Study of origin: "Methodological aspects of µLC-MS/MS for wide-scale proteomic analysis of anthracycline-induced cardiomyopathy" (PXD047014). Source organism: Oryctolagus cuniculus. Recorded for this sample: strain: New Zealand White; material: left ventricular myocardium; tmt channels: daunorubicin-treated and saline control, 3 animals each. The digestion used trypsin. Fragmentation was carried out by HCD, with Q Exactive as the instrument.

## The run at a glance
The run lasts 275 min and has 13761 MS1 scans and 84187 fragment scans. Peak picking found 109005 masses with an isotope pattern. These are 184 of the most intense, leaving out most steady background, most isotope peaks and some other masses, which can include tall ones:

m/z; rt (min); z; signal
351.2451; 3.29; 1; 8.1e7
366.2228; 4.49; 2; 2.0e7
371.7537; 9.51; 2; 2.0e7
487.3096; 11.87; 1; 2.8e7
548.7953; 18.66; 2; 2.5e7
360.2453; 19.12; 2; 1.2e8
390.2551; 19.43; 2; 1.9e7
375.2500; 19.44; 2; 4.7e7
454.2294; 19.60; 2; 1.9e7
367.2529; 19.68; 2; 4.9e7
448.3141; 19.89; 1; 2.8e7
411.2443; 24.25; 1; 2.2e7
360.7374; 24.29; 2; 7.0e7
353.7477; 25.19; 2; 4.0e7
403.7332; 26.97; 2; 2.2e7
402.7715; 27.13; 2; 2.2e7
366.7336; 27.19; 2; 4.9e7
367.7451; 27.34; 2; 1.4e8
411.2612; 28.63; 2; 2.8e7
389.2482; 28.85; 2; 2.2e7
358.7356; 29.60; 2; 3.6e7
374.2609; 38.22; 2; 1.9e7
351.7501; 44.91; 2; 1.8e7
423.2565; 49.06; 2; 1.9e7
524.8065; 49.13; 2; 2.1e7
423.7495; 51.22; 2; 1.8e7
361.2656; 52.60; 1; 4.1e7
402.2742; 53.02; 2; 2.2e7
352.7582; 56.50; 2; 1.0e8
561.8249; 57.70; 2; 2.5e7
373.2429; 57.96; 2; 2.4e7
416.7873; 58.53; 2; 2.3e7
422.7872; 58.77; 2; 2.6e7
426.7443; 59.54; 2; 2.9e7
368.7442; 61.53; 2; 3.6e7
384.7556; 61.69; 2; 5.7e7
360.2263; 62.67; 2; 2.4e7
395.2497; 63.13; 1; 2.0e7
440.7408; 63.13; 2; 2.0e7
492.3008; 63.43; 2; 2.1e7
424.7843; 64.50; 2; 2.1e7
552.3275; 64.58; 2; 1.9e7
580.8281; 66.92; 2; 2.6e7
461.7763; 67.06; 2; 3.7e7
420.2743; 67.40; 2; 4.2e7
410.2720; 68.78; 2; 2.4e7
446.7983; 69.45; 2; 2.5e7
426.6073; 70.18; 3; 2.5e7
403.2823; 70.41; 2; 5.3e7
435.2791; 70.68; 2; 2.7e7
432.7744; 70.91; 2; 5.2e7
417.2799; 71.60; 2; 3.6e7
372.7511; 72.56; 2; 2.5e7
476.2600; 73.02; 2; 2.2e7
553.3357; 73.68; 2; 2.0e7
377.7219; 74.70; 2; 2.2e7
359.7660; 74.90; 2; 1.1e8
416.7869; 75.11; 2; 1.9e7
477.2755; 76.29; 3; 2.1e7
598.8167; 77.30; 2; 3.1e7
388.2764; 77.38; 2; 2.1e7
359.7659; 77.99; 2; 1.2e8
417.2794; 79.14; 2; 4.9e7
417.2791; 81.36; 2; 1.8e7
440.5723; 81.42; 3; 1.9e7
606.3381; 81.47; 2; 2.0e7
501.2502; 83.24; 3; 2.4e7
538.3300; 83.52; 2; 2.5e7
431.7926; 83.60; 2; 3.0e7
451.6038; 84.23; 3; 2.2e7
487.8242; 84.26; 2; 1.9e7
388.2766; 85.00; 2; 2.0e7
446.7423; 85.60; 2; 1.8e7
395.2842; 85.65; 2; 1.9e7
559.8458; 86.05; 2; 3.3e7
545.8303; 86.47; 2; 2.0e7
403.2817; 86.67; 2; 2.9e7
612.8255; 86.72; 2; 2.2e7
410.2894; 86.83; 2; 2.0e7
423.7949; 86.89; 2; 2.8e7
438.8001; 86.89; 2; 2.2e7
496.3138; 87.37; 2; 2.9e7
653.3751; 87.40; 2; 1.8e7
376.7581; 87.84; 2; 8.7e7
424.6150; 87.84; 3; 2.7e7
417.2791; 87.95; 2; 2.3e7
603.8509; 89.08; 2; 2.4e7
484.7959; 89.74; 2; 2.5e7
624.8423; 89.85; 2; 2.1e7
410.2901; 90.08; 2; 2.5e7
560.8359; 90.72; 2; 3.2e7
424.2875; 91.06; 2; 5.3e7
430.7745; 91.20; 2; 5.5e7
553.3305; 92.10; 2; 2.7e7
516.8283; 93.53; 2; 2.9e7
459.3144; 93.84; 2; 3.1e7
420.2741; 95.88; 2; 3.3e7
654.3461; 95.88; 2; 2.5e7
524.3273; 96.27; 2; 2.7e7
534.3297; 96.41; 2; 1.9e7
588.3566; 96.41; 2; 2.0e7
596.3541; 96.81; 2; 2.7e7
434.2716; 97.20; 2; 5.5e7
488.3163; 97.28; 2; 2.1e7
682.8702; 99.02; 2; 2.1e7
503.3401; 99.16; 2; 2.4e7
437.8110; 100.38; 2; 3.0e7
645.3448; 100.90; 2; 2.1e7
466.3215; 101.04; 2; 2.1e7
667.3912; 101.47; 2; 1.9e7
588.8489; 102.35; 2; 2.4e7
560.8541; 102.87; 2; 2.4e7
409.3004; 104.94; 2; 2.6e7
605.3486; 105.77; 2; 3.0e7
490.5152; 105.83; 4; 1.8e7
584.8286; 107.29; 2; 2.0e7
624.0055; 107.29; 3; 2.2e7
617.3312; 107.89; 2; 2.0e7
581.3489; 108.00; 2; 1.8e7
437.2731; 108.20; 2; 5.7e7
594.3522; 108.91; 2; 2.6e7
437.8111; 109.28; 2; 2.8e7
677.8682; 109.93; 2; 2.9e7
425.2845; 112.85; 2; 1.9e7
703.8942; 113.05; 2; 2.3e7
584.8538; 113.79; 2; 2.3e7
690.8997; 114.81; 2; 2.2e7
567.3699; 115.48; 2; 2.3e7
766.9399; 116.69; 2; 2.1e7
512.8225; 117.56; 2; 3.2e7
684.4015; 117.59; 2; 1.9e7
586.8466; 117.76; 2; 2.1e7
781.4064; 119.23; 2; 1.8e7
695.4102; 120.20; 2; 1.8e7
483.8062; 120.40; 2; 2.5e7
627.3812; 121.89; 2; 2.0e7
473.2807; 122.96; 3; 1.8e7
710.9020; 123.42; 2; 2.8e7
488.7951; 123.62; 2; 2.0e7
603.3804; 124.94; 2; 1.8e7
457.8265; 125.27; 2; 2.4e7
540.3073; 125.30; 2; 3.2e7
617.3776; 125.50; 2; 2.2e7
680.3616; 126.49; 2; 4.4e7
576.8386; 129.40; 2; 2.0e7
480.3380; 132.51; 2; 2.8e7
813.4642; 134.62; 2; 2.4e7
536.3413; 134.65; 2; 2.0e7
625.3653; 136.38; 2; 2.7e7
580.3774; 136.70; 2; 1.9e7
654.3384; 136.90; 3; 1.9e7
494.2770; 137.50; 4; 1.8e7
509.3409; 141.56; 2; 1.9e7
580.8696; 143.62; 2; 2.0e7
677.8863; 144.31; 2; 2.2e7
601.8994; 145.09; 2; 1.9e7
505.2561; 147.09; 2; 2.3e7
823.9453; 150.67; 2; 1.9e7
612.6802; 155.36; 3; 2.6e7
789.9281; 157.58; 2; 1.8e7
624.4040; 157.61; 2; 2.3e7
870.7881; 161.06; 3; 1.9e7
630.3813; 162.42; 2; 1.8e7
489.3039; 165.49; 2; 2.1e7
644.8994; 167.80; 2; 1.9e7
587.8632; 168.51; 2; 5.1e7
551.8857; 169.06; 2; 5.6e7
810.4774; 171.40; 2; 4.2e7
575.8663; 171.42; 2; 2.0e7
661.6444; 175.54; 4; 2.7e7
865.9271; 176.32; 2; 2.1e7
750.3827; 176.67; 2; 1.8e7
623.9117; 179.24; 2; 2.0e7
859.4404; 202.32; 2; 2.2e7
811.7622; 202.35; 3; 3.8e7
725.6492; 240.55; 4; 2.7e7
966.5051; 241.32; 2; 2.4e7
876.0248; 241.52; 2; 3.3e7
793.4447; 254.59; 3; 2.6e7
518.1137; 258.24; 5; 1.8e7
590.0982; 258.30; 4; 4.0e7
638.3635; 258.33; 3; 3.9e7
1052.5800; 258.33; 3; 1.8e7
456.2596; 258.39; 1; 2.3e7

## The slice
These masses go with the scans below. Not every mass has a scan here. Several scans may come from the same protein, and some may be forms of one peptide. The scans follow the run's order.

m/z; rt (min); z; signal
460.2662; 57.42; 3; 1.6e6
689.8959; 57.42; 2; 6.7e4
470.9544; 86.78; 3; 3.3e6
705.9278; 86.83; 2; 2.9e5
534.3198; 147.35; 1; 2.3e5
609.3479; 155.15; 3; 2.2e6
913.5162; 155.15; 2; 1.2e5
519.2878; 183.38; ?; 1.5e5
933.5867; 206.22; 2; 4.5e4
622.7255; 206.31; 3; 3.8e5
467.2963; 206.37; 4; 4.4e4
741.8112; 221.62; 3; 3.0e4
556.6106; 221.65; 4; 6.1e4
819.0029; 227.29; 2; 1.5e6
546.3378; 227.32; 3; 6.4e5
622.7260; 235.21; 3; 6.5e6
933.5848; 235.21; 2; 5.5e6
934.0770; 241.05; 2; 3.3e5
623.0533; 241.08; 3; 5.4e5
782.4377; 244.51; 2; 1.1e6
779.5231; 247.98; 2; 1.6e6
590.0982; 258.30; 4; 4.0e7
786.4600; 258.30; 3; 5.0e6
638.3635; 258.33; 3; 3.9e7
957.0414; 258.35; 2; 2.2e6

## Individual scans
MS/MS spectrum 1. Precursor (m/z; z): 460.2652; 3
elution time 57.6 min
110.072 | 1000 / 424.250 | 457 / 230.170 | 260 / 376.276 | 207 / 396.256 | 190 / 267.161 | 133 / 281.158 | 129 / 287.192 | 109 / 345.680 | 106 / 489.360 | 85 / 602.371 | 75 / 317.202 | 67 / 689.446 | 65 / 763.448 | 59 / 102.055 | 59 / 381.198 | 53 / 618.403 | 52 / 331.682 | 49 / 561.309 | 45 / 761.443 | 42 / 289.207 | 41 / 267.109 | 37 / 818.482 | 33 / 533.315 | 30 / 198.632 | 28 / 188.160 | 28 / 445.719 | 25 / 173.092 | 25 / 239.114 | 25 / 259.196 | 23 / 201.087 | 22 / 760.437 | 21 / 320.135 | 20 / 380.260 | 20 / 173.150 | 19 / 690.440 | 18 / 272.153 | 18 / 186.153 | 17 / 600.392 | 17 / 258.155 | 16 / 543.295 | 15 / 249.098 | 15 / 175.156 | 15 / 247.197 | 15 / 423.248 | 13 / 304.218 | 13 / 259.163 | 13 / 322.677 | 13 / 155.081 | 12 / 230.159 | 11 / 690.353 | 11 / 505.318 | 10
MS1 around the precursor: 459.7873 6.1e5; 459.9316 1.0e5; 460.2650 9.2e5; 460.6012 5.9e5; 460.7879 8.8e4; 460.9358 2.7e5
Matched peaks: 102.055 imm E | 110.072 imm H | 173.092 int(EA-CO) | 201.087 int(EA) | 230.170 whole tag | 239.114 int(HE-CO) | 249.098 int(HE-H2O) | 259.196 a1 | 267.109 int(HE) | 272.153 b3-H2O²⁺ | 281.158 b3²⁺ | 287.192 b1 | 345.680 b4²⁺ | 376.276 y1 | 381.198 b5²⁺ | 396.256 a2 | 424.250 b2 | 445.719 b6²⁺ | 489.360 y2 | 533.315 a3 | 543.295 b3-H2O | 561.309 b3 | 600.392 y3-H2O | 618.403 y3 | 690.353 b4 | 818.482 y5
Interpretation: [+229.1629]-GHHEAEIK[+229.1629] (highly likely, 85%) / [+229.1629]-GHHEAELK[+229.1629] (less likely, 15%)
These differ only by I and L, which have the same mass.
Protein: Myoglobin (MB, P02170)

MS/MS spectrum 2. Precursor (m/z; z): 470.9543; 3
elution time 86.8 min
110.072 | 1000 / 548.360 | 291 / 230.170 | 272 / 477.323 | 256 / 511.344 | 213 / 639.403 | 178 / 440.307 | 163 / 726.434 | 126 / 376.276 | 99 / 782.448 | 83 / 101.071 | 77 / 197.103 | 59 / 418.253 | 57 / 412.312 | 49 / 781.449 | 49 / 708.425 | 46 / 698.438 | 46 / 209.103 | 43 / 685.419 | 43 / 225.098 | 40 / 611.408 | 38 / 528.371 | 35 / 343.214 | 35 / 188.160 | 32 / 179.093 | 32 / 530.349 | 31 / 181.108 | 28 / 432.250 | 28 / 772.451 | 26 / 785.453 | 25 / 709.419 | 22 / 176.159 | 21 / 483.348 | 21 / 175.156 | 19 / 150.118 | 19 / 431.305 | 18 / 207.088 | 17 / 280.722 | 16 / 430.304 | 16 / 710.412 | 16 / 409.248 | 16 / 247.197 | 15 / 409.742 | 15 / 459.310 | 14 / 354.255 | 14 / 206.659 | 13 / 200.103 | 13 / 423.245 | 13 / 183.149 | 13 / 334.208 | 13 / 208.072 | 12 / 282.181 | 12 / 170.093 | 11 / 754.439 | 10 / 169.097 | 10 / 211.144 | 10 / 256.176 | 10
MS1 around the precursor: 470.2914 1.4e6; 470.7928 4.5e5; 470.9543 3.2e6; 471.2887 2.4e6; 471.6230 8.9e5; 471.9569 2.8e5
Matched peaks: 101.071 imm Q | 110.072 imm H | 181.108 int(HA-CO) | 197.103 int(SH-CO) | 200.103 int(AQ) | 207.088 int(SH-H2O) | 209.103 int(HA) | 225.098 int(SH) | 230.170 whole tag | 334.208 y4-H2O²⁺ | 343.214 y4²⁺ | 376.276 y1 | 412.312 a2 | 423.245 b6-H2O²⁺ | 432.250 b6²⁺ | 440.307 b2 | 459.310 y2-H2O | 477.323 y2 | 483.348 a3 | 511.344 b3 | 530.349 y3-H2O | 548.360 y3 | 611.408 a4 | 639.403 b4 | 685.419 y4 | 698.438 a5 | 708.425 b5-H2O | 726.434 b5 | 754.439 y5-H2O | 772.451 y5
Interpretation: [+229.1629]-PLAQSHATK[+229.1629] (almost certain, 99%)
Protein: Myoglobin (MB, P02170)

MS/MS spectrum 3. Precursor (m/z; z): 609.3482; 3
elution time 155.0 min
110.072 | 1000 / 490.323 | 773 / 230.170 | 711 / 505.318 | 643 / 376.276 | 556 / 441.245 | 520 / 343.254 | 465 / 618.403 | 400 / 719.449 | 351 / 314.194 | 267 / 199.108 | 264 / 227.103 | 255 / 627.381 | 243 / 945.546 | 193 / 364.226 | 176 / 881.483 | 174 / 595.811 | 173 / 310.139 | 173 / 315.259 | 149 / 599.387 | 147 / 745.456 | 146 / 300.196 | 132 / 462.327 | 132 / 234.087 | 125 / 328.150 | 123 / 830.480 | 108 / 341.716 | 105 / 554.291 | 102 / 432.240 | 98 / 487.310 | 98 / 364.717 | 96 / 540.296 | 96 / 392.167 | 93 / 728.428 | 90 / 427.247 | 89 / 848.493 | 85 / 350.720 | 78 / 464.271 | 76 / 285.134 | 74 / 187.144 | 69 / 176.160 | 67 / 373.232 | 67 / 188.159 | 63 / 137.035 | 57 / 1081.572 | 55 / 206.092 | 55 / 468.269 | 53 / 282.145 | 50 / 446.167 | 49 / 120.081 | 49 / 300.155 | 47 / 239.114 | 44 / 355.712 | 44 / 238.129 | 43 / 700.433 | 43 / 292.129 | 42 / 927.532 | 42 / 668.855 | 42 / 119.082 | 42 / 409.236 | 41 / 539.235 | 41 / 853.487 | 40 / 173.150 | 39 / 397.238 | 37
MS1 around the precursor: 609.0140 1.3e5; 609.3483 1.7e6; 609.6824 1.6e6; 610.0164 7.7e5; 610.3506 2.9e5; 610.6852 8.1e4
Matched peaks: 110.072 imm H | 120.081 imm F | 199.108 int(PE-CO) | 227.103 int(PE) | 230.170 whole tag | 239.114 int(HT) | 285.134 int(FH) | 310.139 int(PET-H2O) | 314.194 b3²⁺ | 315.259 a1 | 328.150 int(PET) | 343.254 b1 | 355.712 b4-H2O²⁺ | 364.717 b4²⁺ | 376.276 y1 | 392.167 int(HTH[+15.9949]) | 432.240 b5-H2O²⁺ | 441.245 b5²⁺ | 462.327 a2 | 464.271 y6-H2O²⁺ | 487.310 y2-H2O | 490.323 b2 | 505.318 y2 | 539.235 int(FHTH[+15.9949]) | 554.291 b7²⁺ | 595.811 b8-H2O²⁺ | 599.387 a3 | 618.403 y3 | 627.381 b3 | 668.855 y9²⁺ | 700.433 a4 | 719.449 y4 | 728.428 b4 | 830.480 y5-H2O | 848.493 y5 | 853.487 a5 | 881.483 b5 | 927.532 y6-H2O | 945.546 y6 | 1081.572 y7-NH3
Interpretation: [+229.1629]-LFHTH[+15.9949]PETLEK[+229.1629] (highly likely, 90%)
Protein: Myoglobin (MB, P02170)

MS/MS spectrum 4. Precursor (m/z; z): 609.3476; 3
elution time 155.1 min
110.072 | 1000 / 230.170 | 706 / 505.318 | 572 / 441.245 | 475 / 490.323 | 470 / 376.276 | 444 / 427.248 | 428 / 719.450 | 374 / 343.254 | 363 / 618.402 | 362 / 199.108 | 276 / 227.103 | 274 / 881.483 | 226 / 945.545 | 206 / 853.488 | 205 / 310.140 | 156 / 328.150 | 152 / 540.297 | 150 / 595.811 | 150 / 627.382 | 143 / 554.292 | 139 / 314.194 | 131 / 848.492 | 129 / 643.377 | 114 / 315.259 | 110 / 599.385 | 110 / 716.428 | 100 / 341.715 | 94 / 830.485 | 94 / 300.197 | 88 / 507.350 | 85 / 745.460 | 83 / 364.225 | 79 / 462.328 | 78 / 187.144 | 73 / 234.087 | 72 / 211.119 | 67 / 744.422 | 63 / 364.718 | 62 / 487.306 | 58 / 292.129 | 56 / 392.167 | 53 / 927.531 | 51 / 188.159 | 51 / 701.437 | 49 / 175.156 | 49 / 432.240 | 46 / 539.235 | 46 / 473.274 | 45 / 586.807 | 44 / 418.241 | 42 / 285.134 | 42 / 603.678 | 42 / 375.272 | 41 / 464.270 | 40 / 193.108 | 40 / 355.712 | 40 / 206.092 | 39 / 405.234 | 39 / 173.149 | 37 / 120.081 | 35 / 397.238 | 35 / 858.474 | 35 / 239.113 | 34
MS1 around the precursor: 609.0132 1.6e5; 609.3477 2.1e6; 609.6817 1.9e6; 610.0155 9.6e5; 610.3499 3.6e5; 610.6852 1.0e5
Same precursor as scan 3 and at about the same time. Shared peaks include that scan's b5²⁺, b7²⁺, y1, y2, y3, y4, y5 and y6.
Matched peaks: 110.072 imm H | 120.081 imm F | 199.108 int(PE-CO) | 211.119 int(HT-CO) | 227.103 int(PE) | 230.170 whole tag | 239.113 int(HT) | 285.134 int(FH) | 310.140 int(PET-H2O) | 314.194 b3²⁺ | 315.259 a1 | 328.150 int(PET) | 343.254 b1 | 355.712 b4-H2O²⁺ | 364.718 b4²⁺ | 376.276 y1 | 392.167 int(HTH[+15.9949]) | 432.240 b5-H2O²⁺ | 441.245 b5²⁺ | 462.328 a2 | 464.270 y6-H2O²⁺ | 473.274 y6²⁺ | 487.306 y2-H2O | 490.323 b2 | 505.318 y2 | 539.235 int(FHTH[+15.9949]) | 554.292 b7²⁺ | 595.811 b8-H2O²⁺ | 599.385 a3 | 618.402 y3 | 627.382 b3 | 701.437 y4-H2O | 719.450 y4 | 830.485 y5-H2O | 848.492 y5 | 853.488 a5 | 881.483 b5 | 927.531 y6-H2O | 945.545 y6
Interpretation: [+229.1629]-LFHTH[+15.9949]PETLEK[+229.1629] (about even, 60%) / [+229.1629]-LFH[+15.9949]THPETLEK[+229.1629] (less likely, 10%)
These differ only in where the modification sits.
Protein: Myoglobin (MB, P02170), if the peptide is right

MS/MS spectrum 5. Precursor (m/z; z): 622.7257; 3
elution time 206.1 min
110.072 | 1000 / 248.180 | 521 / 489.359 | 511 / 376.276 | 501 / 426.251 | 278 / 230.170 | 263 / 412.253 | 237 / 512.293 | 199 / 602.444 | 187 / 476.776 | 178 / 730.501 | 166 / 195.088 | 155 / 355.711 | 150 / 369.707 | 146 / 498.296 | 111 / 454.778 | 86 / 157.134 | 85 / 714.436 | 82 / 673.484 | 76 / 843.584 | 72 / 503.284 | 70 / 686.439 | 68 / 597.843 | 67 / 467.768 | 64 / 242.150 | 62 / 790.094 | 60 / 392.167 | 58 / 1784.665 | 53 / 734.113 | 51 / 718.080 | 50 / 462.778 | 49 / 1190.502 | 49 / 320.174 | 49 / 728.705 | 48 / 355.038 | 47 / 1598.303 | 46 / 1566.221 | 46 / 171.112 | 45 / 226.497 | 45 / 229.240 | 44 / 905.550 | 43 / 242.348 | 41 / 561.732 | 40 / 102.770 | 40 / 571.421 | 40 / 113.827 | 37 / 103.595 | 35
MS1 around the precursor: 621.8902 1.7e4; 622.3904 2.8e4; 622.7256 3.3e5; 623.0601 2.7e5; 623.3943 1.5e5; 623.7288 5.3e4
Matched peaks: 110.072 imm H | 171.112 int(LG) | 230.170 whole tag | 242.150 int(ALG) | 320.174 b4²⁺ | 369.707 b5²⁺ | 376.276 y1 | 426.251 b6²⁺ | 467.768 b7-H2O²⁺ | 476.776 b7²⁺ | 489.359 y2 | 503.284 b8-H2O²⁺ | 512.293 b8²⁺ | 602.444 y3 | 673.484 y4 | 730.501 y5 | 843.584 y6
Interpretation: [+229.1629]-HGNTVLTALGAILK[+229.1629] (almost certain, 99%)
Protein: Myoglobin (MB, P02170)

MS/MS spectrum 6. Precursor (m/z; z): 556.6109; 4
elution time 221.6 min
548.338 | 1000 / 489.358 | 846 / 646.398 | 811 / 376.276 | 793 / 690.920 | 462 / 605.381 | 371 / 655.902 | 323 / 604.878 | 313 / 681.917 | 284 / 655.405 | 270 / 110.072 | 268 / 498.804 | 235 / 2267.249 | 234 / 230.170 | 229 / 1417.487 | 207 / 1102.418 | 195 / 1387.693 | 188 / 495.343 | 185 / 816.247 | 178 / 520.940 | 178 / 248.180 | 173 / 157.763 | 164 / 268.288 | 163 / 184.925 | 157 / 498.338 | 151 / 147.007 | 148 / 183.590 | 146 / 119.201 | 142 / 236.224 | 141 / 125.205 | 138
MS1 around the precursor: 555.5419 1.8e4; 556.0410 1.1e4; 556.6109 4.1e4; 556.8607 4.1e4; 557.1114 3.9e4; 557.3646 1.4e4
Against scan 5, the neutral mass is about 357.26 Da heavier. Shared peaks include that scan's y1 and y2. Moved by the same mass, divided by the ion's charge: scan 5's b4²⁺ to 498.804 (b5²⁺ here), b5²⁺ to 548.338 (b6²⁺ here), b6²⁺ to 604.878 (b7²⁺ here), b7²⁺ to 655.405 (b8²⁺ here), b8²⁺ to 690.920 (b9²⁺ here).
Matched peaks: 110.072 imm H | 230.170 whole tag | 376.276 y1 | 489.358 y2 | 498.804 b5²⁺ | 548.338 b6²⁺ | 604.878 b7²⁺ | 605.381 b7²⁺ isotope | 646.398 b8-H2O²⁺ | 655.405 b8²⁺ | 655.902 b8²⁺ isotope | 681.917 b9-H2O²⁺ | 690.920 b9²⁺
Interpretation: [+229.1629]-K[+229.1629]HGNTVLTALGAILK[+229.1629] (almost certain, 99%)
Protein: Myoglobin (MB, P02170)

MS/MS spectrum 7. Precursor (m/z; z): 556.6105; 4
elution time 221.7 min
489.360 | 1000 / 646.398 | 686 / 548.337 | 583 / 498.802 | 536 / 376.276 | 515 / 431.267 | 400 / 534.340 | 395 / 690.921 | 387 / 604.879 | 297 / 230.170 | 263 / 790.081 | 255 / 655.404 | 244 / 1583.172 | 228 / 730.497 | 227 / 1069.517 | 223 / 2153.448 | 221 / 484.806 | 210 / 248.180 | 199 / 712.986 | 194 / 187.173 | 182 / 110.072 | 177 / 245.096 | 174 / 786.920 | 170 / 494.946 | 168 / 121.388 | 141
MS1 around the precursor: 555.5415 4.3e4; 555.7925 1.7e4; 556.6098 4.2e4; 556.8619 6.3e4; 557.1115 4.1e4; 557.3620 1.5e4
Same precursor as scan 6 and at about the same time. Shared peaks include that scan's b5²⁺, b6²⁺, b7²⁺, b8²⁺, b9²⁺, y1 and y2.
Matched peaks: 110.072 imm H | 230.170 whole tag | 376.276 y1 | 489.360 y2 | 498.802 b5²⁺ | 548.337 b6²⁺ | 604.879 b7²⁺ | 646.398 b8-H2O²⁺ | 655.404 b8²⁺ | 690.921 b9²⁺ | 730.497 y5
Interpretation: [+229.1629]-K[+229.1629]HGNTVLTALGAILK[+229.1629] (almost certain, 99%)
Protein: Myoglobin (MB, P02170)

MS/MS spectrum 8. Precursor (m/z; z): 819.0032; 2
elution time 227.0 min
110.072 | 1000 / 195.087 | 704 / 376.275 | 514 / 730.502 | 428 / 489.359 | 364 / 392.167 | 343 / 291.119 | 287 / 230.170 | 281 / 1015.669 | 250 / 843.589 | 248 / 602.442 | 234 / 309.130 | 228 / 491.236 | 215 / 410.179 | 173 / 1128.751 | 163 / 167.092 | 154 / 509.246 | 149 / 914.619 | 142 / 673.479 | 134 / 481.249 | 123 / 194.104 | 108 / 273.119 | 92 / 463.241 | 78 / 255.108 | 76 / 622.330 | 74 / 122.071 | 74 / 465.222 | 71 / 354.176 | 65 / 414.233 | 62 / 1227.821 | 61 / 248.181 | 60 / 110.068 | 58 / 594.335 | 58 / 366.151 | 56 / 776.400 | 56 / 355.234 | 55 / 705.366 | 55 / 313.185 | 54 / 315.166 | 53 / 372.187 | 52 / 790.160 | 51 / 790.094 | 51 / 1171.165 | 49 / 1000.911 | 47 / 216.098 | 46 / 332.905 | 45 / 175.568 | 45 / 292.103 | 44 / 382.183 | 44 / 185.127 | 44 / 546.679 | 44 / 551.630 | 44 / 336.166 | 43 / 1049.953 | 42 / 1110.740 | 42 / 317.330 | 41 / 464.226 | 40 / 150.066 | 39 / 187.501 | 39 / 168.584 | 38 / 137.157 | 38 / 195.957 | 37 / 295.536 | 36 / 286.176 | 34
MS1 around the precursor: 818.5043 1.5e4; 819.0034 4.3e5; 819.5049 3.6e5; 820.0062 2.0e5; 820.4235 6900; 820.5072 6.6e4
Compared with scan 5, this peptide measures about 229.16 Da lighter. Shared peaks include that scan's y1, y2, y3, y4, y5 and y6.
Matched peaks: 110.072 imm H | 167.092 a2 | 185.127 int(AL) | 195.087 b2 | 216.098 int(NT) | 230.170 whole tag | 255.108 int(GNT-H2O) | 273.119 int(GNT) | 286.176 int(LTA) | 291.119 b3-H2O | 292.103 b3-NH3 | 309.130 b3 | 313.185 int(ALGA) | 315.166 int(NTV) | 355.234 int(LGAI) | 372.187 int(GNTV) | 376.275 y1 | 382.183 a4 | 392.167 b4-H2O | 410.179 b4 | 481.249 a5 | 489.359 y2 | 491.236 b5-H2O | 509.246 b5 | 594.335 a6 | 602.442 y3 | 622.330 b6 | 673.479 y4 | 705.366 b7-H2O | 730.502 y5 | 776.400 b8-H2O | 843.589 y6 | 914.619 y7 | 1015.669 y8 | 1110.740 y9-H2O | 1128.751 y9 | 1227.821 y10
Interpretation: HGNTVLTALGAILK[+229.1629] (almost certain, 99%)
Protein: Myoglobin (MB, P02170)

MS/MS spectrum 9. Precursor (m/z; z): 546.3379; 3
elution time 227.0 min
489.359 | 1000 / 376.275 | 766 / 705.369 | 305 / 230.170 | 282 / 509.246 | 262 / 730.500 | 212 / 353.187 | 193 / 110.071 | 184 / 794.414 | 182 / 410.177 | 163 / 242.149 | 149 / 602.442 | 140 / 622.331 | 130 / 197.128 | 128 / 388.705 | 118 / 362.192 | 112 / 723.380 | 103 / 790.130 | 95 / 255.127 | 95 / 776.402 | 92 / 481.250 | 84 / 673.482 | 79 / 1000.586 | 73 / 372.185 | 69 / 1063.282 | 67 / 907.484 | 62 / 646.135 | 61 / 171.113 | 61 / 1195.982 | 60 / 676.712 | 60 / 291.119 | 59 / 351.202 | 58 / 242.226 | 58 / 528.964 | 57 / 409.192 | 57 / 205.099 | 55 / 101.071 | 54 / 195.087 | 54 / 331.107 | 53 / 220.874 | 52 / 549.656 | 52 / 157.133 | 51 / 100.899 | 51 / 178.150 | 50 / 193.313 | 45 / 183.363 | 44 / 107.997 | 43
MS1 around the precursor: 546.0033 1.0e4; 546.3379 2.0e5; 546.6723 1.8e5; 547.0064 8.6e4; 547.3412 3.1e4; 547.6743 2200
Same neutral mass as scan 8, at another charge and at about the same time. The peaks in common include scan 8's b4, b5, b6, y1, y2, y3, y4 and y5.
Matched peaks: 110.071 imm H | 171.113 int(LG) | 195.087 b2 | 230.170 whole tag | 242.149 int(ALG) | 255.127 b5²⁺ | 291.119 b3-H2O | 353.187 b7-H2O²⁺ | 362.192 b7²⁺ | 372.185 int(GNTV) | 376.275 y1 | 388.705 b8-H2O²⁺ | 410.177 b4 | 481.250 a5 | 489.359 y2 | 509.246 b5 | 602.442 y3 | 622.331 b6 | 673.482 y4 | 705.369 b7-H2O | 723.380 b7 | 730.500 y5 | 776.402 b8-H2O | 794.414 b8
Interpretation: HGNTVLTALGAILK[+229.1629] (almost certain, 99%)
Protein: Myoglobin (MB, P02170)

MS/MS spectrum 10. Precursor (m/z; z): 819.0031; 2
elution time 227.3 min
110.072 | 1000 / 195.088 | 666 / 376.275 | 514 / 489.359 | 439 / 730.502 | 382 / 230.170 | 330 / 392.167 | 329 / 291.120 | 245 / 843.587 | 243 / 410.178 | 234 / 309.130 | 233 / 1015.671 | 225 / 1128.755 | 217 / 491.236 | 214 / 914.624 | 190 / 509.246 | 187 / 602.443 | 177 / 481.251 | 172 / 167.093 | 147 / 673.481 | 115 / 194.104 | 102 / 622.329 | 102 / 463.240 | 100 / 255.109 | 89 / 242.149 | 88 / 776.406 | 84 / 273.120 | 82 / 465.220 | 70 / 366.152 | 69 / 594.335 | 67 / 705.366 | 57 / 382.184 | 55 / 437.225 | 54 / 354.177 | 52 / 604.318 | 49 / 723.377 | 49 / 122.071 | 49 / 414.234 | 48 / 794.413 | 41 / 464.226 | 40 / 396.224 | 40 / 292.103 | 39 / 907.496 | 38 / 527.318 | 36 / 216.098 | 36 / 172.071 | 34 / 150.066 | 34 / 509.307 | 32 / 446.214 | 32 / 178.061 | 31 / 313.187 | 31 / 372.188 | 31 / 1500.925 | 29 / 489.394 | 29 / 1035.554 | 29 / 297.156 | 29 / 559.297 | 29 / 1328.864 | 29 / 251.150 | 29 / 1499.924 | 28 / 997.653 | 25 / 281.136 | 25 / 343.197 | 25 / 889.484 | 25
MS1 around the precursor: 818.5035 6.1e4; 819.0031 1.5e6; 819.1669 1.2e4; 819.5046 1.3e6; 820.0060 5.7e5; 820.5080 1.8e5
Same precursor as scan 8 and at about the same time. Recurring here: scan 8's y2, y3, y4, y5, y6, y7, y8 and y9.
Matched peaks: 110.072 imm H | 167.093 a2 | 172.071 int(GN) | 195.088 b2 | 216.098 int(NT) | 230.170 whole tag | 242.149 int(ALG) | 255.109 int(GNT-H2O) | 273.120 int(GNT) | 281.136 a3 | 291.120 b3-H2O | 292.103 b3-NH3 | 309.130 b3 | 313.187 int(ALGA) | 343.197 int(TALG) | 372.188 int(GNTV) | 376.275 y1 | 382.184 a4 | 392.167 b4-H2O | 410.178 b4 | 481.251 a5 | 489.359 y2 | 491.236 b5-H2O | 509.246 b5 | 594.335 a6 | 602.443 y3 | 604.318 b6-H2O | 622.329 b6 | 673.481 y4 | 705.366 b7-H2O | 723.377 b7 | 730.502 y5 | 776.406 b8-H2O | 794.413 b8 | 843.587 y6 | 889.484 b9-H2O | 907.496 b9 | 914.624 y7 | 997.653 y8-H2O | 1015.671 y8 | 1035.554 b11 | 1128.755 y9 | 1328.864 y11 | 1499.924 y13 | 1500.925 y13 isotope
Interpretation: HGNTVLTALGAILK[+229.1629] (almost certain, 99%)
Protein: Myoglobin (MB, P02170)

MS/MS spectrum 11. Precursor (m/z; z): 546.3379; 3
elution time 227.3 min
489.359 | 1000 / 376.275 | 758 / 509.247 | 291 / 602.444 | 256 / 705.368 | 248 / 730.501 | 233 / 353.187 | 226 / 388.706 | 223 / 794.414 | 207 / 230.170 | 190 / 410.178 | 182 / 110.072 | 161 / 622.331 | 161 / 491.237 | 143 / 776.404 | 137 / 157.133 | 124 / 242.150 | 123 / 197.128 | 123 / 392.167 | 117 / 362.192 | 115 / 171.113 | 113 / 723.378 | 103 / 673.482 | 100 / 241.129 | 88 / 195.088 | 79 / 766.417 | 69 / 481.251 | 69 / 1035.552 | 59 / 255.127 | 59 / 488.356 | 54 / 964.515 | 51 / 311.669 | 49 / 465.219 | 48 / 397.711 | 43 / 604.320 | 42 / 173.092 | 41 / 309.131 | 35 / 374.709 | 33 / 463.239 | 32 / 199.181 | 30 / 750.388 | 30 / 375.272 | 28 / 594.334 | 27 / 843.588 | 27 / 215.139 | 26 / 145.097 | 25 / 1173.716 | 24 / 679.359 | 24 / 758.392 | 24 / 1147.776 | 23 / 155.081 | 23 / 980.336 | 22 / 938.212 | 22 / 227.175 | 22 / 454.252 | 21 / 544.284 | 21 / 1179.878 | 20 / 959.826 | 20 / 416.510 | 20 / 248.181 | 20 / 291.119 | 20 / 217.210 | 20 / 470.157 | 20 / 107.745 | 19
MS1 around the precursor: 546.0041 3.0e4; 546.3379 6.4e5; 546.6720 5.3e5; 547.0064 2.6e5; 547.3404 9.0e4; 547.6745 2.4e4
Same precursor as scan 9 and at about the same time. Shared peaks include that scan's b7, b7²⁺, b8, y1, y2, y3, y4 and y5.
Matched peaks: 110.072 imm H | 145.097 int(TA-CO) | 155.081 int(TA-H2O) | 171.113 int(LG) | 173.092 int(TA) | 195.088 b2 | 197.128 int(LT-H2O) | 199.181 int(IL-CO) | 215.139 int(LT) | 227.175 int(IL) | 230.170 whole tag | 242.150 int(ALG) | 255.127 b5²⁺ | 291.119 b3-H2O | 309.131 b3 | 311.669 b6²⁺ | 353.187 b7-H2O²⁺ | 362.192 b7²⁺ | 376.275 y1 | 388.706 b8-H2O²⁺ | 392.167 b4-H2O | 397.711 b8²⁺ | 410.178 b4 | 454.252 b9²⁺ | 481.251 a5 | 489.359 y2 | 491.237 b5-H2O | 509.247 b5 | 594.334 a6 | 602.444 y3 | 604.320 b6-H2O | 622.331 b6 | 673.482 y4 | 705.368 b7-H2O | 723.378 b7 | 730.501 y5 | 766.417 a8 | 776.404 b8-H2O | 794.414 b8 | 843.588 y6 | 964.515 b10 | 1035.552 b11
Interpretation: HGNTVLTALGAILK[+229.1629] (almost certain, 99%)
Protein: Myoglobin (MB, P02170)

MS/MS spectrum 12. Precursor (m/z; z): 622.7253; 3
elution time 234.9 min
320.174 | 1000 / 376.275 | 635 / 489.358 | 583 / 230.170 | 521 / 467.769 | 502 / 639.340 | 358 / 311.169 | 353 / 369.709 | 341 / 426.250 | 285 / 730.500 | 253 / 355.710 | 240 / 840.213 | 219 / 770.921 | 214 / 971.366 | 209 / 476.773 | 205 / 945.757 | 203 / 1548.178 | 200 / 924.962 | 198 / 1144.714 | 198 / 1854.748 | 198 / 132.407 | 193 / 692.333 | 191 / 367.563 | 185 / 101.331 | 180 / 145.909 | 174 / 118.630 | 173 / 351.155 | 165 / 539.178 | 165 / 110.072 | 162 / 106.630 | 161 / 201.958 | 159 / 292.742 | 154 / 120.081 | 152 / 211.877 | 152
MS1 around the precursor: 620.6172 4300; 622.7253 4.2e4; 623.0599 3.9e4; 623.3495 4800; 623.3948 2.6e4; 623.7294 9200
The same precursor as scan 5, but 29 min later. Recurring here: scan 5's b4²⁺, b5²⁺, b6²⁺, b7²⁺, y1, y2 and y5.
Matched peaks: 110.072 imm H | 230.170 whole tag | 311.169 b4-H2O²⁺ | 320.174 b4²⁺ | 369.709 b5²⁺ | 376.275 y1 | 426.250 b6²⁺ | 467.769 b7-H2O²⁺ | 476.773 b7²⁺ | 489.358 y2 | 639.340 b4 | 730.500 y5
Interpretation: [+229.1629]-HGNTVLTALGAILK[+229.1629] (almost certain, 99%)
Protein: Myoglobin (MB, P02170)

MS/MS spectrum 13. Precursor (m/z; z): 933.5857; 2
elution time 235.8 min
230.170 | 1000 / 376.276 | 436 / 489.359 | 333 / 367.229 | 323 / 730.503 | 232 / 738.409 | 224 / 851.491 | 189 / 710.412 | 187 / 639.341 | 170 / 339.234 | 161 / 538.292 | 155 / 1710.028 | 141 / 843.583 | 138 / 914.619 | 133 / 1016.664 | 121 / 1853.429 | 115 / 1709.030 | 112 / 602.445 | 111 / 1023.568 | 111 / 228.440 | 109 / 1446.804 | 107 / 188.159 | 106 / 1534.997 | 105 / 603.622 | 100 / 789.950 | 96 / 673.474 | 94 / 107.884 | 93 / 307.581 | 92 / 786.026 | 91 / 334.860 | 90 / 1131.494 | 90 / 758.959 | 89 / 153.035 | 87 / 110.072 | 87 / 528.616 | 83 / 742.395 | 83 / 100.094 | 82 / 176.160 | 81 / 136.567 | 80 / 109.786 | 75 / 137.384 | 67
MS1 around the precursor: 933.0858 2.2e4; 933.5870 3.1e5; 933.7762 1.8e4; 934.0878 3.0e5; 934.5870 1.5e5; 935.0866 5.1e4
The same neutral mass as scan 5, at another charge, but 30 min later. Shared peaks include scan 5's y1, y2, y3, y4, y5 and y6.
Matched peaks: 110.072 imm H | 230.170 whole tag | 339.234 a1 | 367.229 b1 | 376.276 y1 | 489.359 y2 | 538.292 b3 | 602.445 y3 | 639.341 b4 | 673.474 y4 | 710.412 a5 | 730.503 y5 | 738.409 b5 | 843.583 y6 | 851.491 b6 | 914.619 y7 | 1023.568 b8
Interpretation: [+229.1629]-HGNTVLTALGAILK[+229.1629] (almost certain, 99%)
Protein: Myoglobin (MB, P02170)

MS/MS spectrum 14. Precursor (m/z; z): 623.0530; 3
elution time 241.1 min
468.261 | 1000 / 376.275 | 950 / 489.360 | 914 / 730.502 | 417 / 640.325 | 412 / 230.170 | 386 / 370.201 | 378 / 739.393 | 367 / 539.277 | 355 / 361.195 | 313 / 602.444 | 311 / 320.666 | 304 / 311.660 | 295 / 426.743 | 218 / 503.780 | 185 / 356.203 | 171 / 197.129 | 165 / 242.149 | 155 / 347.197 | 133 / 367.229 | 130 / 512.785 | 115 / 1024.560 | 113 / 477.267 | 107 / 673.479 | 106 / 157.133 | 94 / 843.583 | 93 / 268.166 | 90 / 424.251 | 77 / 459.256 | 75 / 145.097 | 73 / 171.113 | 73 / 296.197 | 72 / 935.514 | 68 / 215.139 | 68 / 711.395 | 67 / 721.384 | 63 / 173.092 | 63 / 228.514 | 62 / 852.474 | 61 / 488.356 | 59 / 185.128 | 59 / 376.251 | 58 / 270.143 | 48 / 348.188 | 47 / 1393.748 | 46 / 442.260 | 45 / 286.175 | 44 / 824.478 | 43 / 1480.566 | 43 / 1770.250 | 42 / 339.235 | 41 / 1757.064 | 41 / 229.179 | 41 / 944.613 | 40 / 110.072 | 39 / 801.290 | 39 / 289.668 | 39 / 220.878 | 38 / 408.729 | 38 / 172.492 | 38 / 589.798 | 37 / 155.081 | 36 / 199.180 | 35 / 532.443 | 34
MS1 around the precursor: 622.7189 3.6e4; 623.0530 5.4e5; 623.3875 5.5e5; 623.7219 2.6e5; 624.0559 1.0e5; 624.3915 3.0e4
Relative to scan 13, this peptide measures about 0.98 Da heavier. Recurring here: that scan's b1, y1, y2, y3, y4, y5 and y6. Shifted by that mass: scan 13's b3 to 539.277, b4 to 640.325, b5 to 739.393, b6 to 852.474, b8 to 1024.560.
Matched peaks: 110.072 imm H | 145.097 int(TA-CO) | 155.081 int(TA-H2O) | 157.133 int(AL-CO) | 171.113 int(LG) | 173.092 int(TA) | 185.128 int(AL) | 197.129 int(LT-H2O) | 215.139 int(LT) | 230.170 whole tag | 242.149 int(ALG) | 268.166 int(LTA-H2O) | 270.143 b3²⁺ | 286.175 int(LTA) | 311.660 b4-H2O²⁺ | 320.666 b4²⁺ | 339.235 a1 | 361.195 b5-H2O²⁺ | 367.229 b1 | 370.201 b5²⁺ | 376.275 y1 | 424.251 b2 | 426.743 b6²⁺ | 468.261 b7-H2O²⁺ | 477.267 b7²⁺ | 489.360 y2 | 503.780 b8-H2O²⁺ | 512.785 b8²⁺ | 539.277 b3 | 602.444 y3 | 640.325 b4 | 673.479 y4 | 711.395 a5 | 721.384 b5-H2O | 730.502 y5 | 739.393 b5 | 824.478 a6 | 843.583 y6 | 852.474 b6 | 935.514 b7-H2O | 1024.560 b8
Interpretation: [+229.1629]-HGN[+0.9840]TVLTALGAILK[+229.1629] (almost certain, 99%)
Protein: Myoglobin (MB, P02170)

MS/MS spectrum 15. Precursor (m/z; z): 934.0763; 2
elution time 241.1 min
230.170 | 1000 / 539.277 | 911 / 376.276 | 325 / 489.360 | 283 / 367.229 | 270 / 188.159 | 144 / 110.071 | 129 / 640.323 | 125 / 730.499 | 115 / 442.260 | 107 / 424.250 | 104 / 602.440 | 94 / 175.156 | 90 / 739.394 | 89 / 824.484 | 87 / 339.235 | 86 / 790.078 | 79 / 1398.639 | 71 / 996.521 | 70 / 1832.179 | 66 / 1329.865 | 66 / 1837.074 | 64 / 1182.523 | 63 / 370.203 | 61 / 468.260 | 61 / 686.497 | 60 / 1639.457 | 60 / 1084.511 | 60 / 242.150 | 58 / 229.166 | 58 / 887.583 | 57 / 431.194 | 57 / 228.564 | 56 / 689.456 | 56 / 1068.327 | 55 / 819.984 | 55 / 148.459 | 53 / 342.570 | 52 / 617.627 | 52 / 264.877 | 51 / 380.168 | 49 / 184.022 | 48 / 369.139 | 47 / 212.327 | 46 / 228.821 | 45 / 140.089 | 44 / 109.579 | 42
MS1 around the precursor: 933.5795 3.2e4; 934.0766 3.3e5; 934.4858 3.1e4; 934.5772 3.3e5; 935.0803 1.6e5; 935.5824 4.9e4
Same neutral mass as scan 14, at another charge and at about the same time. Recurring here: scan 14's b2, b3, b4, b5, y1, y2, y3 and y5.
Matched peaks: 110.071 imm H | 230.170 whole tag | 242.150 int(ALG) | 339.235 a1 | 367.229 b1 | 376.276 y1 | 424.250 b2 | 468.260 b7-H2O²⁺ | 489.360 y2 | 539.277 b3 | 602.440 y3 | 640.323 b4 | 730.499 y5 | 739.394 b5
Interpretation: [+229.1629]-HGN[+0.9840]TVLTALGAILK[+229.1629] (almost certain, 99%)
Protein: Myoglobin (MB, P02170)

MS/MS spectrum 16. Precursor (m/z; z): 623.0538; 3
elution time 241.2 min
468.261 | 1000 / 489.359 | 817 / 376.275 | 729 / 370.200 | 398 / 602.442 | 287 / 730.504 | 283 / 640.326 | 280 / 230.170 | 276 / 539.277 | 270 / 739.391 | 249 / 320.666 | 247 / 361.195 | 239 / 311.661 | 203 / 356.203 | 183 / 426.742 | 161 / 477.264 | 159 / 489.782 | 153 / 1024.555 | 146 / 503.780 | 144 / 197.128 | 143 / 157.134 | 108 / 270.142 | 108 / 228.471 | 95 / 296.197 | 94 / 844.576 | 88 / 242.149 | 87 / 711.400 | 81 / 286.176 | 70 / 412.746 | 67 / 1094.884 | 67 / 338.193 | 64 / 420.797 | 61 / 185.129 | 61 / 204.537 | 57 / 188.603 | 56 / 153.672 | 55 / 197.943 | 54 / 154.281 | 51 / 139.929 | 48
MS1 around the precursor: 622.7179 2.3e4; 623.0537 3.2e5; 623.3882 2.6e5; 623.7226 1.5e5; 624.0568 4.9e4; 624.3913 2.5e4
Same neutral mass as scan 15, at another charge and at about the same time. Recurring here: scan 15's b3, b4, b5, y1, y2, y3 and y5.
Matched peaks: 157.134 int(AL-CO) | 185.129 int(AL) | 230.170 whole tag | 242.149 int(ALG) | 270.142 b3²⁺ | 286.176 int(LTA) | 311.661 b4-H2O²⁺ | 320.666 b4²⁺ | 361.195 b5-H2O²⁺ | 370.200 b5²⁺ | 376.275 y1 | 426.742 b6²⁺ | 468.261 b7-H2O²⁺ | 477.264 b7²⁺ | 489.359 y2 | 503.780 b8-H2O²⁺ | 539.277 b3 | 602.442 y3 | 640.326 b4 | 711.400 a5 | 730.504 y5 | 739.391 b5 | 1024.555 b8
Interpretation: [+229.1629]-HGN[+0.9840]TVLTALGAILK[+229.1629] (highly likely, 95%)
Protein: Myoglobin (MB, P02170)

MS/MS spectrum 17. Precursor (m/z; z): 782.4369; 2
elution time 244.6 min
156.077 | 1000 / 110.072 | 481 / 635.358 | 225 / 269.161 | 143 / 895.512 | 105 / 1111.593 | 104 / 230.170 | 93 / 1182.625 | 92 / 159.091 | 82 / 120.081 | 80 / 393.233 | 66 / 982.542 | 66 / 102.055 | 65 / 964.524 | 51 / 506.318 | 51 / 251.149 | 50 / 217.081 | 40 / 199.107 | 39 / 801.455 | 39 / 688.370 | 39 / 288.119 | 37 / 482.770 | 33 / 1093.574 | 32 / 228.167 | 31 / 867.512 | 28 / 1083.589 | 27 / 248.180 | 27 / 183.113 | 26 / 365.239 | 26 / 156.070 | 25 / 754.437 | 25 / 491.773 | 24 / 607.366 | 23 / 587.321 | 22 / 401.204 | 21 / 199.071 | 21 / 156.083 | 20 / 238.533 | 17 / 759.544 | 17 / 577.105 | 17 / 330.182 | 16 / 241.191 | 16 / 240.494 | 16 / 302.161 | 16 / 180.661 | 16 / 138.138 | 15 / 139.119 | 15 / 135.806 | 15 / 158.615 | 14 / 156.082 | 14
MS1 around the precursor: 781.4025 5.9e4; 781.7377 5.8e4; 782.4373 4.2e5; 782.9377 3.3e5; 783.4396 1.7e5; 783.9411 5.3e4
Matched peaks: 102.055 imm E | 110.072 imm H | 120.081 imm F | 156.077 y1 | 199.071 int(SE-H2O) | 217.081 int(SE) | 230.170 whole tag | 251.149 y2-H2O | 269.161 y2 | 288.119 int(SEA) | 365.239 a1 | 393.233 b1 | 401.204 int(ISEA) | 506.318 b2 | 607.366 a3 | 635.358 b3 | 867.512 a5 | 895.512 b5 | 982.542 b6 | 1083.589 a7 | 1093.574 b7-H2O | 1111.593 b7 | 1182.625 b8
Interpretation: [+229.1629]-YLEFISEAIIH (almost certain, 99%)
Protein: Myoglobin (MB, P02170)

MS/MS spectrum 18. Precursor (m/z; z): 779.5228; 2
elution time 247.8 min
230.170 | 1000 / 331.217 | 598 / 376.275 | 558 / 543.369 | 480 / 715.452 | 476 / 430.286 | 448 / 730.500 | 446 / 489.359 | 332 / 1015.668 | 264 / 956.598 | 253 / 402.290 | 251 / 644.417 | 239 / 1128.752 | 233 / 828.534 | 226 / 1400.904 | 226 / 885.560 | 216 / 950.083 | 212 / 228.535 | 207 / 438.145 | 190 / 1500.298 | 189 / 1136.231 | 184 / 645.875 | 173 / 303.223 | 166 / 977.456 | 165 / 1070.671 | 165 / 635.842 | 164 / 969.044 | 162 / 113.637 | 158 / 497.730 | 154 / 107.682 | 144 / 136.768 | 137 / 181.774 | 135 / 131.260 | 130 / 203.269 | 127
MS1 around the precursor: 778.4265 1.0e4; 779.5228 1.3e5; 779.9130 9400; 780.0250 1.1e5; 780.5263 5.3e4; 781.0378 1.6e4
Against scan 10, the neutral mass is about 78.96 Da lighter. Recurring here: that scan's y1, y2, y5, y8 and y9. Moved by the same mass: scan 10's b4 to 331.217 (b1 here), b5 to 430.286 (b2 here), b6 to 543.369 (b3 here), b7 to 644.417 (b4 here), b8 to 715.452 (b5 here).
Matched peaks: 230.170 whole tag | 303.223 a1 | 331.217 b1 | 376.275 y1 | 402.290 a2 | 430.286 b2 | 489.359 y2 | 543.369 b3 | 644.417 b4 | 715.452 b5 | 730.500 y5 | 828.534 b6 | 885.560 b7 | 956.598 b8 | 1015.668 y8 | 1128.752 y9
Interpretation: [+229.1629]-TVLTALGAILK[+229.1629] (almost certain, 99%)
Protein: Myoglobin (MB, P02170)

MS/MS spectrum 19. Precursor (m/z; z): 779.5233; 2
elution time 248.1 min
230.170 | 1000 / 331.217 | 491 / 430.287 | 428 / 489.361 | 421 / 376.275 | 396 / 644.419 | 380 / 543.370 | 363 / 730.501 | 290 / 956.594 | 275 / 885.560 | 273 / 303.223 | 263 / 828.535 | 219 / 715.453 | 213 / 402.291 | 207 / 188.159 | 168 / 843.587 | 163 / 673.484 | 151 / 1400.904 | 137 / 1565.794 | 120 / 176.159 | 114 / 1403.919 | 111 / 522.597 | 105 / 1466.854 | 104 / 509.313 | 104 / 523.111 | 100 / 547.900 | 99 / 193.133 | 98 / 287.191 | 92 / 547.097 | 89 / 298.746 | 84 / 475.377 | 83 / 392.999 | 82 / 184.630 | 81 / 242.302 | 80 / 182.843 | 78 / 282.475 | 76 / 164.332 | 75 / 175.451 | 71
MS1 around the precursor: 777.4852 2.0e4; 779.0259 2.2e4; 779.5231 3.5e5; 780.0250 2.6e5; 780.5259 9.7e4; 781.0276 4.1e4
The same precursor as scan 18 and at about the same time. Shared peaks include scan 18's b4, b5, b6, b7, b8, y1, y2 and y5.
Matched peaks: 230.170 whole tag | 303.223 a1 | 331.217 b1 | 376.275 y1 | 402.291 a2 | 430.287 b2 | 489.361 y2 | 543.370 b3 | 644.419 b4 | 673.484 y4 | 715.453 b5 | 730.501 y5 | 828.535 b6 | 843.587 y6 | 885.560 b7 | 956.594 b8
Interpretation: [+229.1629]-TVLTALGAILK[+229.1629] (almost certain, 99%)
Protein: Myoglobin (MB, P02170)

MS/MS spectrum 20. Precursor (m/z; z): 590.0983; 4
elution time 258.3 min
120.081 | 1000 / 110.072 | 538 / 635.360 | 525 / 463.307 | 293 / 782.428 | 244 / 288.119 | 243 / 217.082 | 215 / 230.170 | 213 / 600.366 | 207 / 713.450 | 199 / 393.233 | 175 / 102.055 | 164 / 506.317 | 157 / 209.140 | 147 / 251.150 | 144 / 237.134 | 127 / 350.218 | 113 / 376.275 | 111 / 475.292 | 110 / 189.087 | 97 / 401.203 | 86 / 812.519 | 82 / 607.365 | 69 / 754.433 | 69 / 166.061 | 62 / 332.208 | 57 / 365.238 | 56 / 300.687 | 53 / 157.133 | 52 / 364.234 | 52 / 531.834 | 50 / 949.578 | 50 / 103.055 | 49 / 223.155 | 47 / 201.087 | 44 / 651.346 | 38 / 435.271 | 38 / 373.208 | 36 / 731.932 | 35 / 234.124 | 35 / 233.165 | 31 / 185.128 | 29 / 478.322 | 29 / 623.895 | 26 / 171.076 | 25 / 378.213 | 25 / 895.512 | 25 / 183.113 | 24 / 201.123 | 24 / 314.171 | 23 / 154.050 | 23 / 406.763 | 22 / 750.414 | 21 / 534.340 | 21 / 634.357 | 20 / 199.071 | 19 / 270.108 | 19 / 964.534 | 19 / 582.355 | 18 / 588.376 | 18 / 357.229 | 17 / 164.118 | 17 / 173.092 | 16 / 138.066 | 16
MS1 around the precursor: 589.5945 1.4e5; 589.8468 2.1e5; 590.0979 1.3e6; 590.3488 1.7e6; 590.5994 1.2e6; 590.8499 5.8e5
Against scan 17, this peptide measures about 793.50 Da heavier. The peaks in common include scan 17's b1, b2, b3 and b5. Shifted by that mass: that scan's y1 to 949.578 (y6 here).
Matched peaks: 102.055 imm E | 110.072 imm H | 120.081 imm F | 157.133 int(AI-CO) | 173.092 int(EA-CO) | 183.113 int(IS-H2O) | 185.128 int(AI) | 189.087 int(SE-CO) | 199.071 int(SE-H2O) | 201.087 int(EA) | 201.123 int(IS) | 209.140 int(HV-CO) | 217.082 int(SE) | 223.155 y2-H2O²⁺ | 230.170 whole tag | 237.134 int(HV) | 251.150 int(IH) | 270.108 int(SEA-H2O) | 288.119 int(SEA) | 300.687 y3²⁺ | 314.171 int(EAI) | 350.218 int(IHV) | 357.229 y4²⁺ | 364.234 int(IIH) | 365.238 a1 | 376.275 y1 | 393.233 b1 | 401.203 int(ISEA) | 406.763 y5²⁺ | 435.271 int(AIIH) | 463.307 y2 | 475.292 y6²⁺ | 478.322 a2 | 506.317 b2 | 531.834 y7²⁺ | 582.355 y3-H2O | 588.376 y8²⁺ | 600.366 y3 | 607.365 a3 | 623.895 y9²⁺ | 635.360 b3 | 713.450 y4 | 731.932 y11²⁺ | 754.433 a4 | 782.428 b4 | 812.519 y5 | 895.512 b5 | 949.578 y6 | 964.534 b6-H2O
Interpretation: [+229.1629]-YLEFISEAIIHVLHSK[+229.1629] (almost certain, 99%)
Protein: Myoglobin (MB, P02170)

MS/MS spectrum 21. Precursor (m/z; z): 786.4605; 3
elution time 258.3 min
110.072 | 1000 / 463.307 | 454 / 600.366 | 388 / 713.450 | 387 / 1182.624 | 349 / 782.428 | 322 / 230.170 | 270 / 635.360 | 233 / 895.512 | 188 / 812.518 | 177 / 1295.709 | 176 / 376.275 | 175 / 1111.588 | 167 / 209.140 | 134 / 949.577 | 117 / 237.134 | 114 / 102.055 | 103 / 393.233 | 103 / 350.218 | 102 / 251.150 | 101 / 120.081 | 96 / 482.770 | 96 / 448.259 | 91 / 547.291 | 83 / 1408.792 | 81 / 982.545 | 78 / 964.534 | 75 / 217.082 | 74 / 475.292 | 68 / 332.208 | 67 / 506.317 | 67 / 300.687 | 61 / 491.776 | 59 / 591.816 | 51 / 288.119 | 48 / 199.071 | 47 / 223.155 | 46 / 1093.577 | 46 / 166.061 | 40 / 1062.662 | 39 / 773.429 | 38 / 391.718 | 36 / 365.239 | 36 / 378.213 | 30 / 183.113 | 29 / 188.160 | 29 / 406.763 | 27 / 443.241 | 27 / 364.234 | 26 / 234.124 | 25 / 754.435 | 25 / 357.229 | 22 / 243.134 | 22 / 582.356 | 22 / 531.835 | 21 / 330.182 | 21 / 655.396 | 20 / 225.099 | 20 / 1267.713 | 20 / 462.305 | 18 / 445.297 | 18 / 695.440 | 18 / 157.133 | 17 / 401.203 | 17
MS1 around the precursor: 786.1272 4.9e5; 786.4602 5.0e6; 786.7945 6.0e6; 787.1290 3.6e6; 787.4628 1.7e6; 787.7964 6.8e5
Same neutral mass as scan 20, in a different charge state and at about the same time. Recurring here: that scan's y3²⁺, y4, y4²⁺, y5, y5²⁺, y6, y6²⁺ and y7²⁺.
Matched peaks: 102.055 imm E | 110.072 imm H | 120.081 imm F | 199.071 int(SE-H2O) | 209.140 int(HV-CO) | 217.082 int(SE) | 223.155 y2-H2O²⁺ | 225.099 int(HS) | 230.170 whole tag | 237.134 int(HV) | 243.134 int(LE) | 251.150 int(IH) | 288.119 int(SEA) | 300.687 y3²⁺ | 350.218 int(IHV) | 357.229 y4²⁺ | 364.234 int(IIH) | 365.239 a1 | 376.275 y1 | 393.233 b1 | 401.203 int(ISEA) | 406.763 y5²⁺ | 445.297 y2-H2O | 463.307 y2 | 475.292 y6²⁺ | 506.317 b2 | 531.835 y7²⁺ | 582.356 y3-H2O | 600.366 y3 | 635.360 b3 | 695.440 y4-H2O | 713.450 y4 | 754.435 a4 | 773.429 b11²⁺ | 782.428 b4 | 812.518 y5 | 895.512 b5 | 949.577 y6 | 964.534 b6-H2O | 982.545 b6 | 1062.662 y7 | 1093.577 b7-H2O | 1111.588 b7 | 1182.624 b8 | 1267.713 a9 | 1295.709 b9 | 1408.792 b10
Interpretation: [+229.1629]-YLEFISEAIIHVLHSK[+229.1629] (almost certain, 99%)
Protein: Myoglobin (MB, P02170)

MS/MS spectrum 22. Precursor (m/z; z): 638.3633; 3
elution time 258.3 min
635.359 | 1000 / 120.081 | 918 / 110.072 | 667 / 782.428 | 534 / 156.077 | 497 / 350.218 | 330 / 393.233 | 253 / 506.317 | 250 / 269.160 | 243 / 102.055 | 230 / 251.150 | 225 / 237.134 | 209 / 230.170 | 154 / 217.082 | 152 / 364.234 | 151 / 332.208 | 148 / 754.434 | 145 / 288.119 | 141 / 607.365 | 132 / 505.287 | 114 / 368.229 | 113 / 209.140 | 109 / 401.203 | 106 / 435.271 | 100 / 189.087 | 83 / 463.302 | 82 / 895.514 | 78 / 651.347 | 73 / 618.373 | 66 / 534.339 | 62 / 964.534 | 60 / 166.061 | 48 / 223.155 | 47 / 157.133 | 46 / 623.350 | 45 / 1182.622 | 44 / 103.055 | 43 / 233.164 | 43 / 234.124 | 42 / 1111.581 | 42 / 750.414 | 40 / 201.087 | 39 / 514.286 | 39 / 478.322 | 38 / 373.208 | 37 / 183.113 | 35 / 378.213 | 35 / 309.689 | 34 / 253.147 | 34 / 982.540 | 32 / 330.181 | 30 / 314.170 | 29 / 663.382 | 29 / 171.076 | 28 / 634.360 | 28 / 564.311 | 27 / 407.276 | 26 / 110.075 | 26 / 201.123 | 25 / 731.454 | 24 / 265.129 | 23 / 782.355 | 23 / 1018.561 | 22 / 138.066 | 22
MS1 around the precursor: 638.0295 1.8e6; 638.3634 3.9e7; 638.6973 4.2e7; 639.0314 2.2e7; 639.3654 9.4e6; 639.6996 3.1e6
Relative to scan 17, the neutral mass is about 349.21 Da heavier. Shared peaks include scan 17's b2, b3, b5, b6, b7, b8, y1 and y2.
Matched peaks: 102.055 imm E | 110.072 imm H | 120.081 imm F | 138.066 y1-H2O | 156.077 y1 | 183.113 int(IS-H2O) | 189.087 int(SE-CO) | 201.087 int(EA) | 201.123 int(IS) | 209.140 int(HV-CO) | 217.082 int(SE) | 230.170 whole tag | 237.134 int(HV) | 251.150 y2-H2O | 253.147 y4²⁺ | 269.160 y2 | 288.119 int(SEA) | 309.689 y5²⁺ | 314.170 int(EAI) | 350.218 y3-H2O | 364.234 int(IIH) | 368.229 y3 | 393.233 b1 | 401.203 int(ISEA) | 435.271 int(AIIH) | 463.302 int(IIHV) | 478.322 a2 | 505.287 y4 | 506.317 b2 | 607.365 a3 | 618.373 y5 | 635.359 b3 | 731.454 y6 | 754.434 a4 | 782.428 b4 | 895.514 b5 | 964.534 b6-H2O | 982.540 b6 | 1018.561 y9 | 1111.581 b7 | 1182.622 b8
Interpretation: [+229.1629]-YLEFISEAIIHVLH (almost certain, 99%)
Protein: Myoglobin (MB, P02170)

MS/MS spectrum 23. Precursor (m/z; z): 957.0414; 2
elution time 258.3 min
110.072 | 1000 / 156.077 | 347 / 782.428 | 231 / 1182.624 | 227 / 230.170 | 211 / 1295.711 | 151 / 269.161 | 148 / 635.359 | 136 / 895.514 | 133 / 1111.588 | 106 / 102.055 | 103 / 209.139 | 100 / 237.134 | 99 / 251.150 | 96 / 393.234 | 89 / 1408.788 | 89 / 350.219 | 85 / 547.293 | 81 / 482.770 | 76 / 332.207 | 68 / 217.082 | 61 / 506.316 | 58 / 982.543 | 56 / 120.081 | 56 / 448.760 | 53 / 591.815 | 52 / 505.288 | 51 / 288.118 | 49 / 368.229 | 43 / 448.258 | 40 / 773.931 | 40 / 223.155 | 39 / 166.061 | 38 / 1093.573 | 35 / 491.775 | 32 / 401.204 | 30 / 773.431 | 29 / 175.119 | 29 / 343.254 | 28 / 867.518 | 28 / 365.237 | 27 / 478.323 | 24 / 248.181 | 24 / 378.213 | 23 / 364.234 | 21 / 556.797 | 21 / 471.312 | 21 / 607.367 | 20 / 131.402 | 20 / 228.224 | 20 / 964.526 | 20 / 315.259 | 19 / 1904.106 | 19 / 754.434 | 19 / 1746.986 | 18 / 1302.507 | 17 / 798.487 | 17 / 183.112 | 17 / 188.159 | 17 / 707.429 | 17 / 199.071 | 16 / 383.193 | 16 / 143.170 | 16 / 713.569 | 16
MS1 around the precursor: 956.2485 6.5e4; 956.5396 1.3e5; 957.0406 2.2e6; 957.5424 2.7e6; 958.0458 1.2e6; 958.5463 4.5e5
Same neutral mass as scan 22, at another charge and at about the same time. The peaks in common include scan 22's b5, b6, b7, b8, y1, y2, y3 and y4.
Matched peaks: 102.055 imm E | 110.072 imm H | 120.081 imm F | 156.077 y1 | 199.071 int(SE-H2O) | 209.139 int(HV-CO) | 217.082 int(SE) | 230.170 whole tag | 237.134 int(HV) | 251.150 y2-H2O | 269.161 y2 | 288.118 int(SEA) | 350.219 y3-H2O | 364.234 int(IIH) | 365.237 a1 | 368.229 y3 | 393.234 b1 | 401.204 int(ISEA) | 478.323 a2 | 505.288 y4 | 506.316 b2 | 607.367 a3 | 635.359 b3 | 754.434 a4 | 773.431 b11²⁺ | 773.931 b11²⁺ isotope | 782.428 b4 | 867.518 a5 | 895.514 b5 | 964.526 b6-H2O | 982.543 b6 | 1093.573 b7-H2O | 1111.588 b7 | 1182.624 b8 | 1295.711 b9 | 1408.788 b10
Interpretation: [+229.1629]-YLEFISEAIIHVLH (almost certain, 99%)
Protein: Myoglobin (MB, P02170)

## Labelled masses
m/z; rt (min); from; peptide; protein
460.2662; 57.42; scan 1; [+229.1629]-GHHEAEIK[+229.1629]; MB
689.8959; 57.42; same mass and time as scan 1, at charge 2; [+229.1629]-GHHEAEIK[+229.1629]; MB
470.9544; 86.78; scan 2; [+229.1629]-PLAQSHATK[+229.1629]; MB
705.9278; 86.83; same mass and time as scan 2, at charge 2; [+229.1629]-PLAQSHATK[+229.1629]; MB
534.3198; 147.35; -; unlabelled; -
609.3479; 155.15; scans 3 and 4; [+229.1629]-LFHTH[+15.9949]PETLEK[+229.1629]; MB
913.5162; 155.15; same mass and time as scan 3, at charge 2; [+229.1629]-LFHTH[+15.9949]PETLEK[+229.1629]; MB
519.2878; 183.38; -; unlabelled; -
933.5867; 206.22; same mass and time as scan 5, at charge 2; [+229.1629]-HGNTVLTALGAILK[+229.1629]; MB
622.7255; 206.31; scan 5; [+229.1629]-HGNTVLTALGAILK[+229.1629]; MB
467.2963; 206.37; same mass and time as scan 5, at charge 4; [+229.1629]-HGNTVLTALGAILK[+229.1629]; MB
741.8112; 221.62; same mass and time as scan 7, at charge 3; [+229.1629]-K[+229.1629]HGNTVLTALGAILK[+229.1629]; MB
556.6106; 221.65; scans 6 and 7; [+229.1629]-K[+229.1629]HGNTVLTALGAILK[+229.1629]; MB
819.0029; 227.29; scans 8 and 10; HGNTVLTALGAILK[+229.1629]; MB
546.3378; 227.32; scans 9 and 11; HGNTVLTALGAILK[+229.1629]; MB
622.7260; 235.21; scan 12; [+229.1629]-HGNTVLTALGAILK[+229.1629]; MB
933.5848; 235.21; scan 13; [+229.1629]-HGNTVLTALGAILK[+229.1629]; MB
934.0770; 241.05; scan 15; [+229.1629]-HGN[+0.9840]TVLTALGAILK[+229.1629]; MB
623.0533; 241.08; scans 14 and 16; [+229.1629]-HGN[+0.9840]TVLTALGAILK[+229.1629]; MB
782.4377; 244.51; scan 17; [+229.1629]-YLEFISEAIIH; MB
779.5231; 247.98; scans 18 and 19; [+229.1629]-TVLTALGAILK[+229.1629]; MB
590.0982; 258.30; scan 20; [+229.1629]-YLEFISEAIIHVLHSK[+229.1629]; MB
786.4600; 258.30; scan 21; [+229.1629]-YLEFISEAIIHVLHSK[+229.1629]; MB
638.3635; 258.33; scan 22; [+229.1629]-YLEFISEAIIHVLH; MB
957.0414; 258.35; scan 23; [+229.1629]-YLEFISEAIIHVLH; MB

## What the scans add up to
- Scans 1, 2, 3, 5, 6, 7, 8, 9, 10, 11, 12, 13, 14, 15, 16, 17, 18, 19, 20, 21, 22 and 23: 9 peptides of Myoglobin (MB, P02170). These scans cover residues 33-43, 64-78, 81-97 and 104-119 of its 154 residues. Scan 4 may belong here too.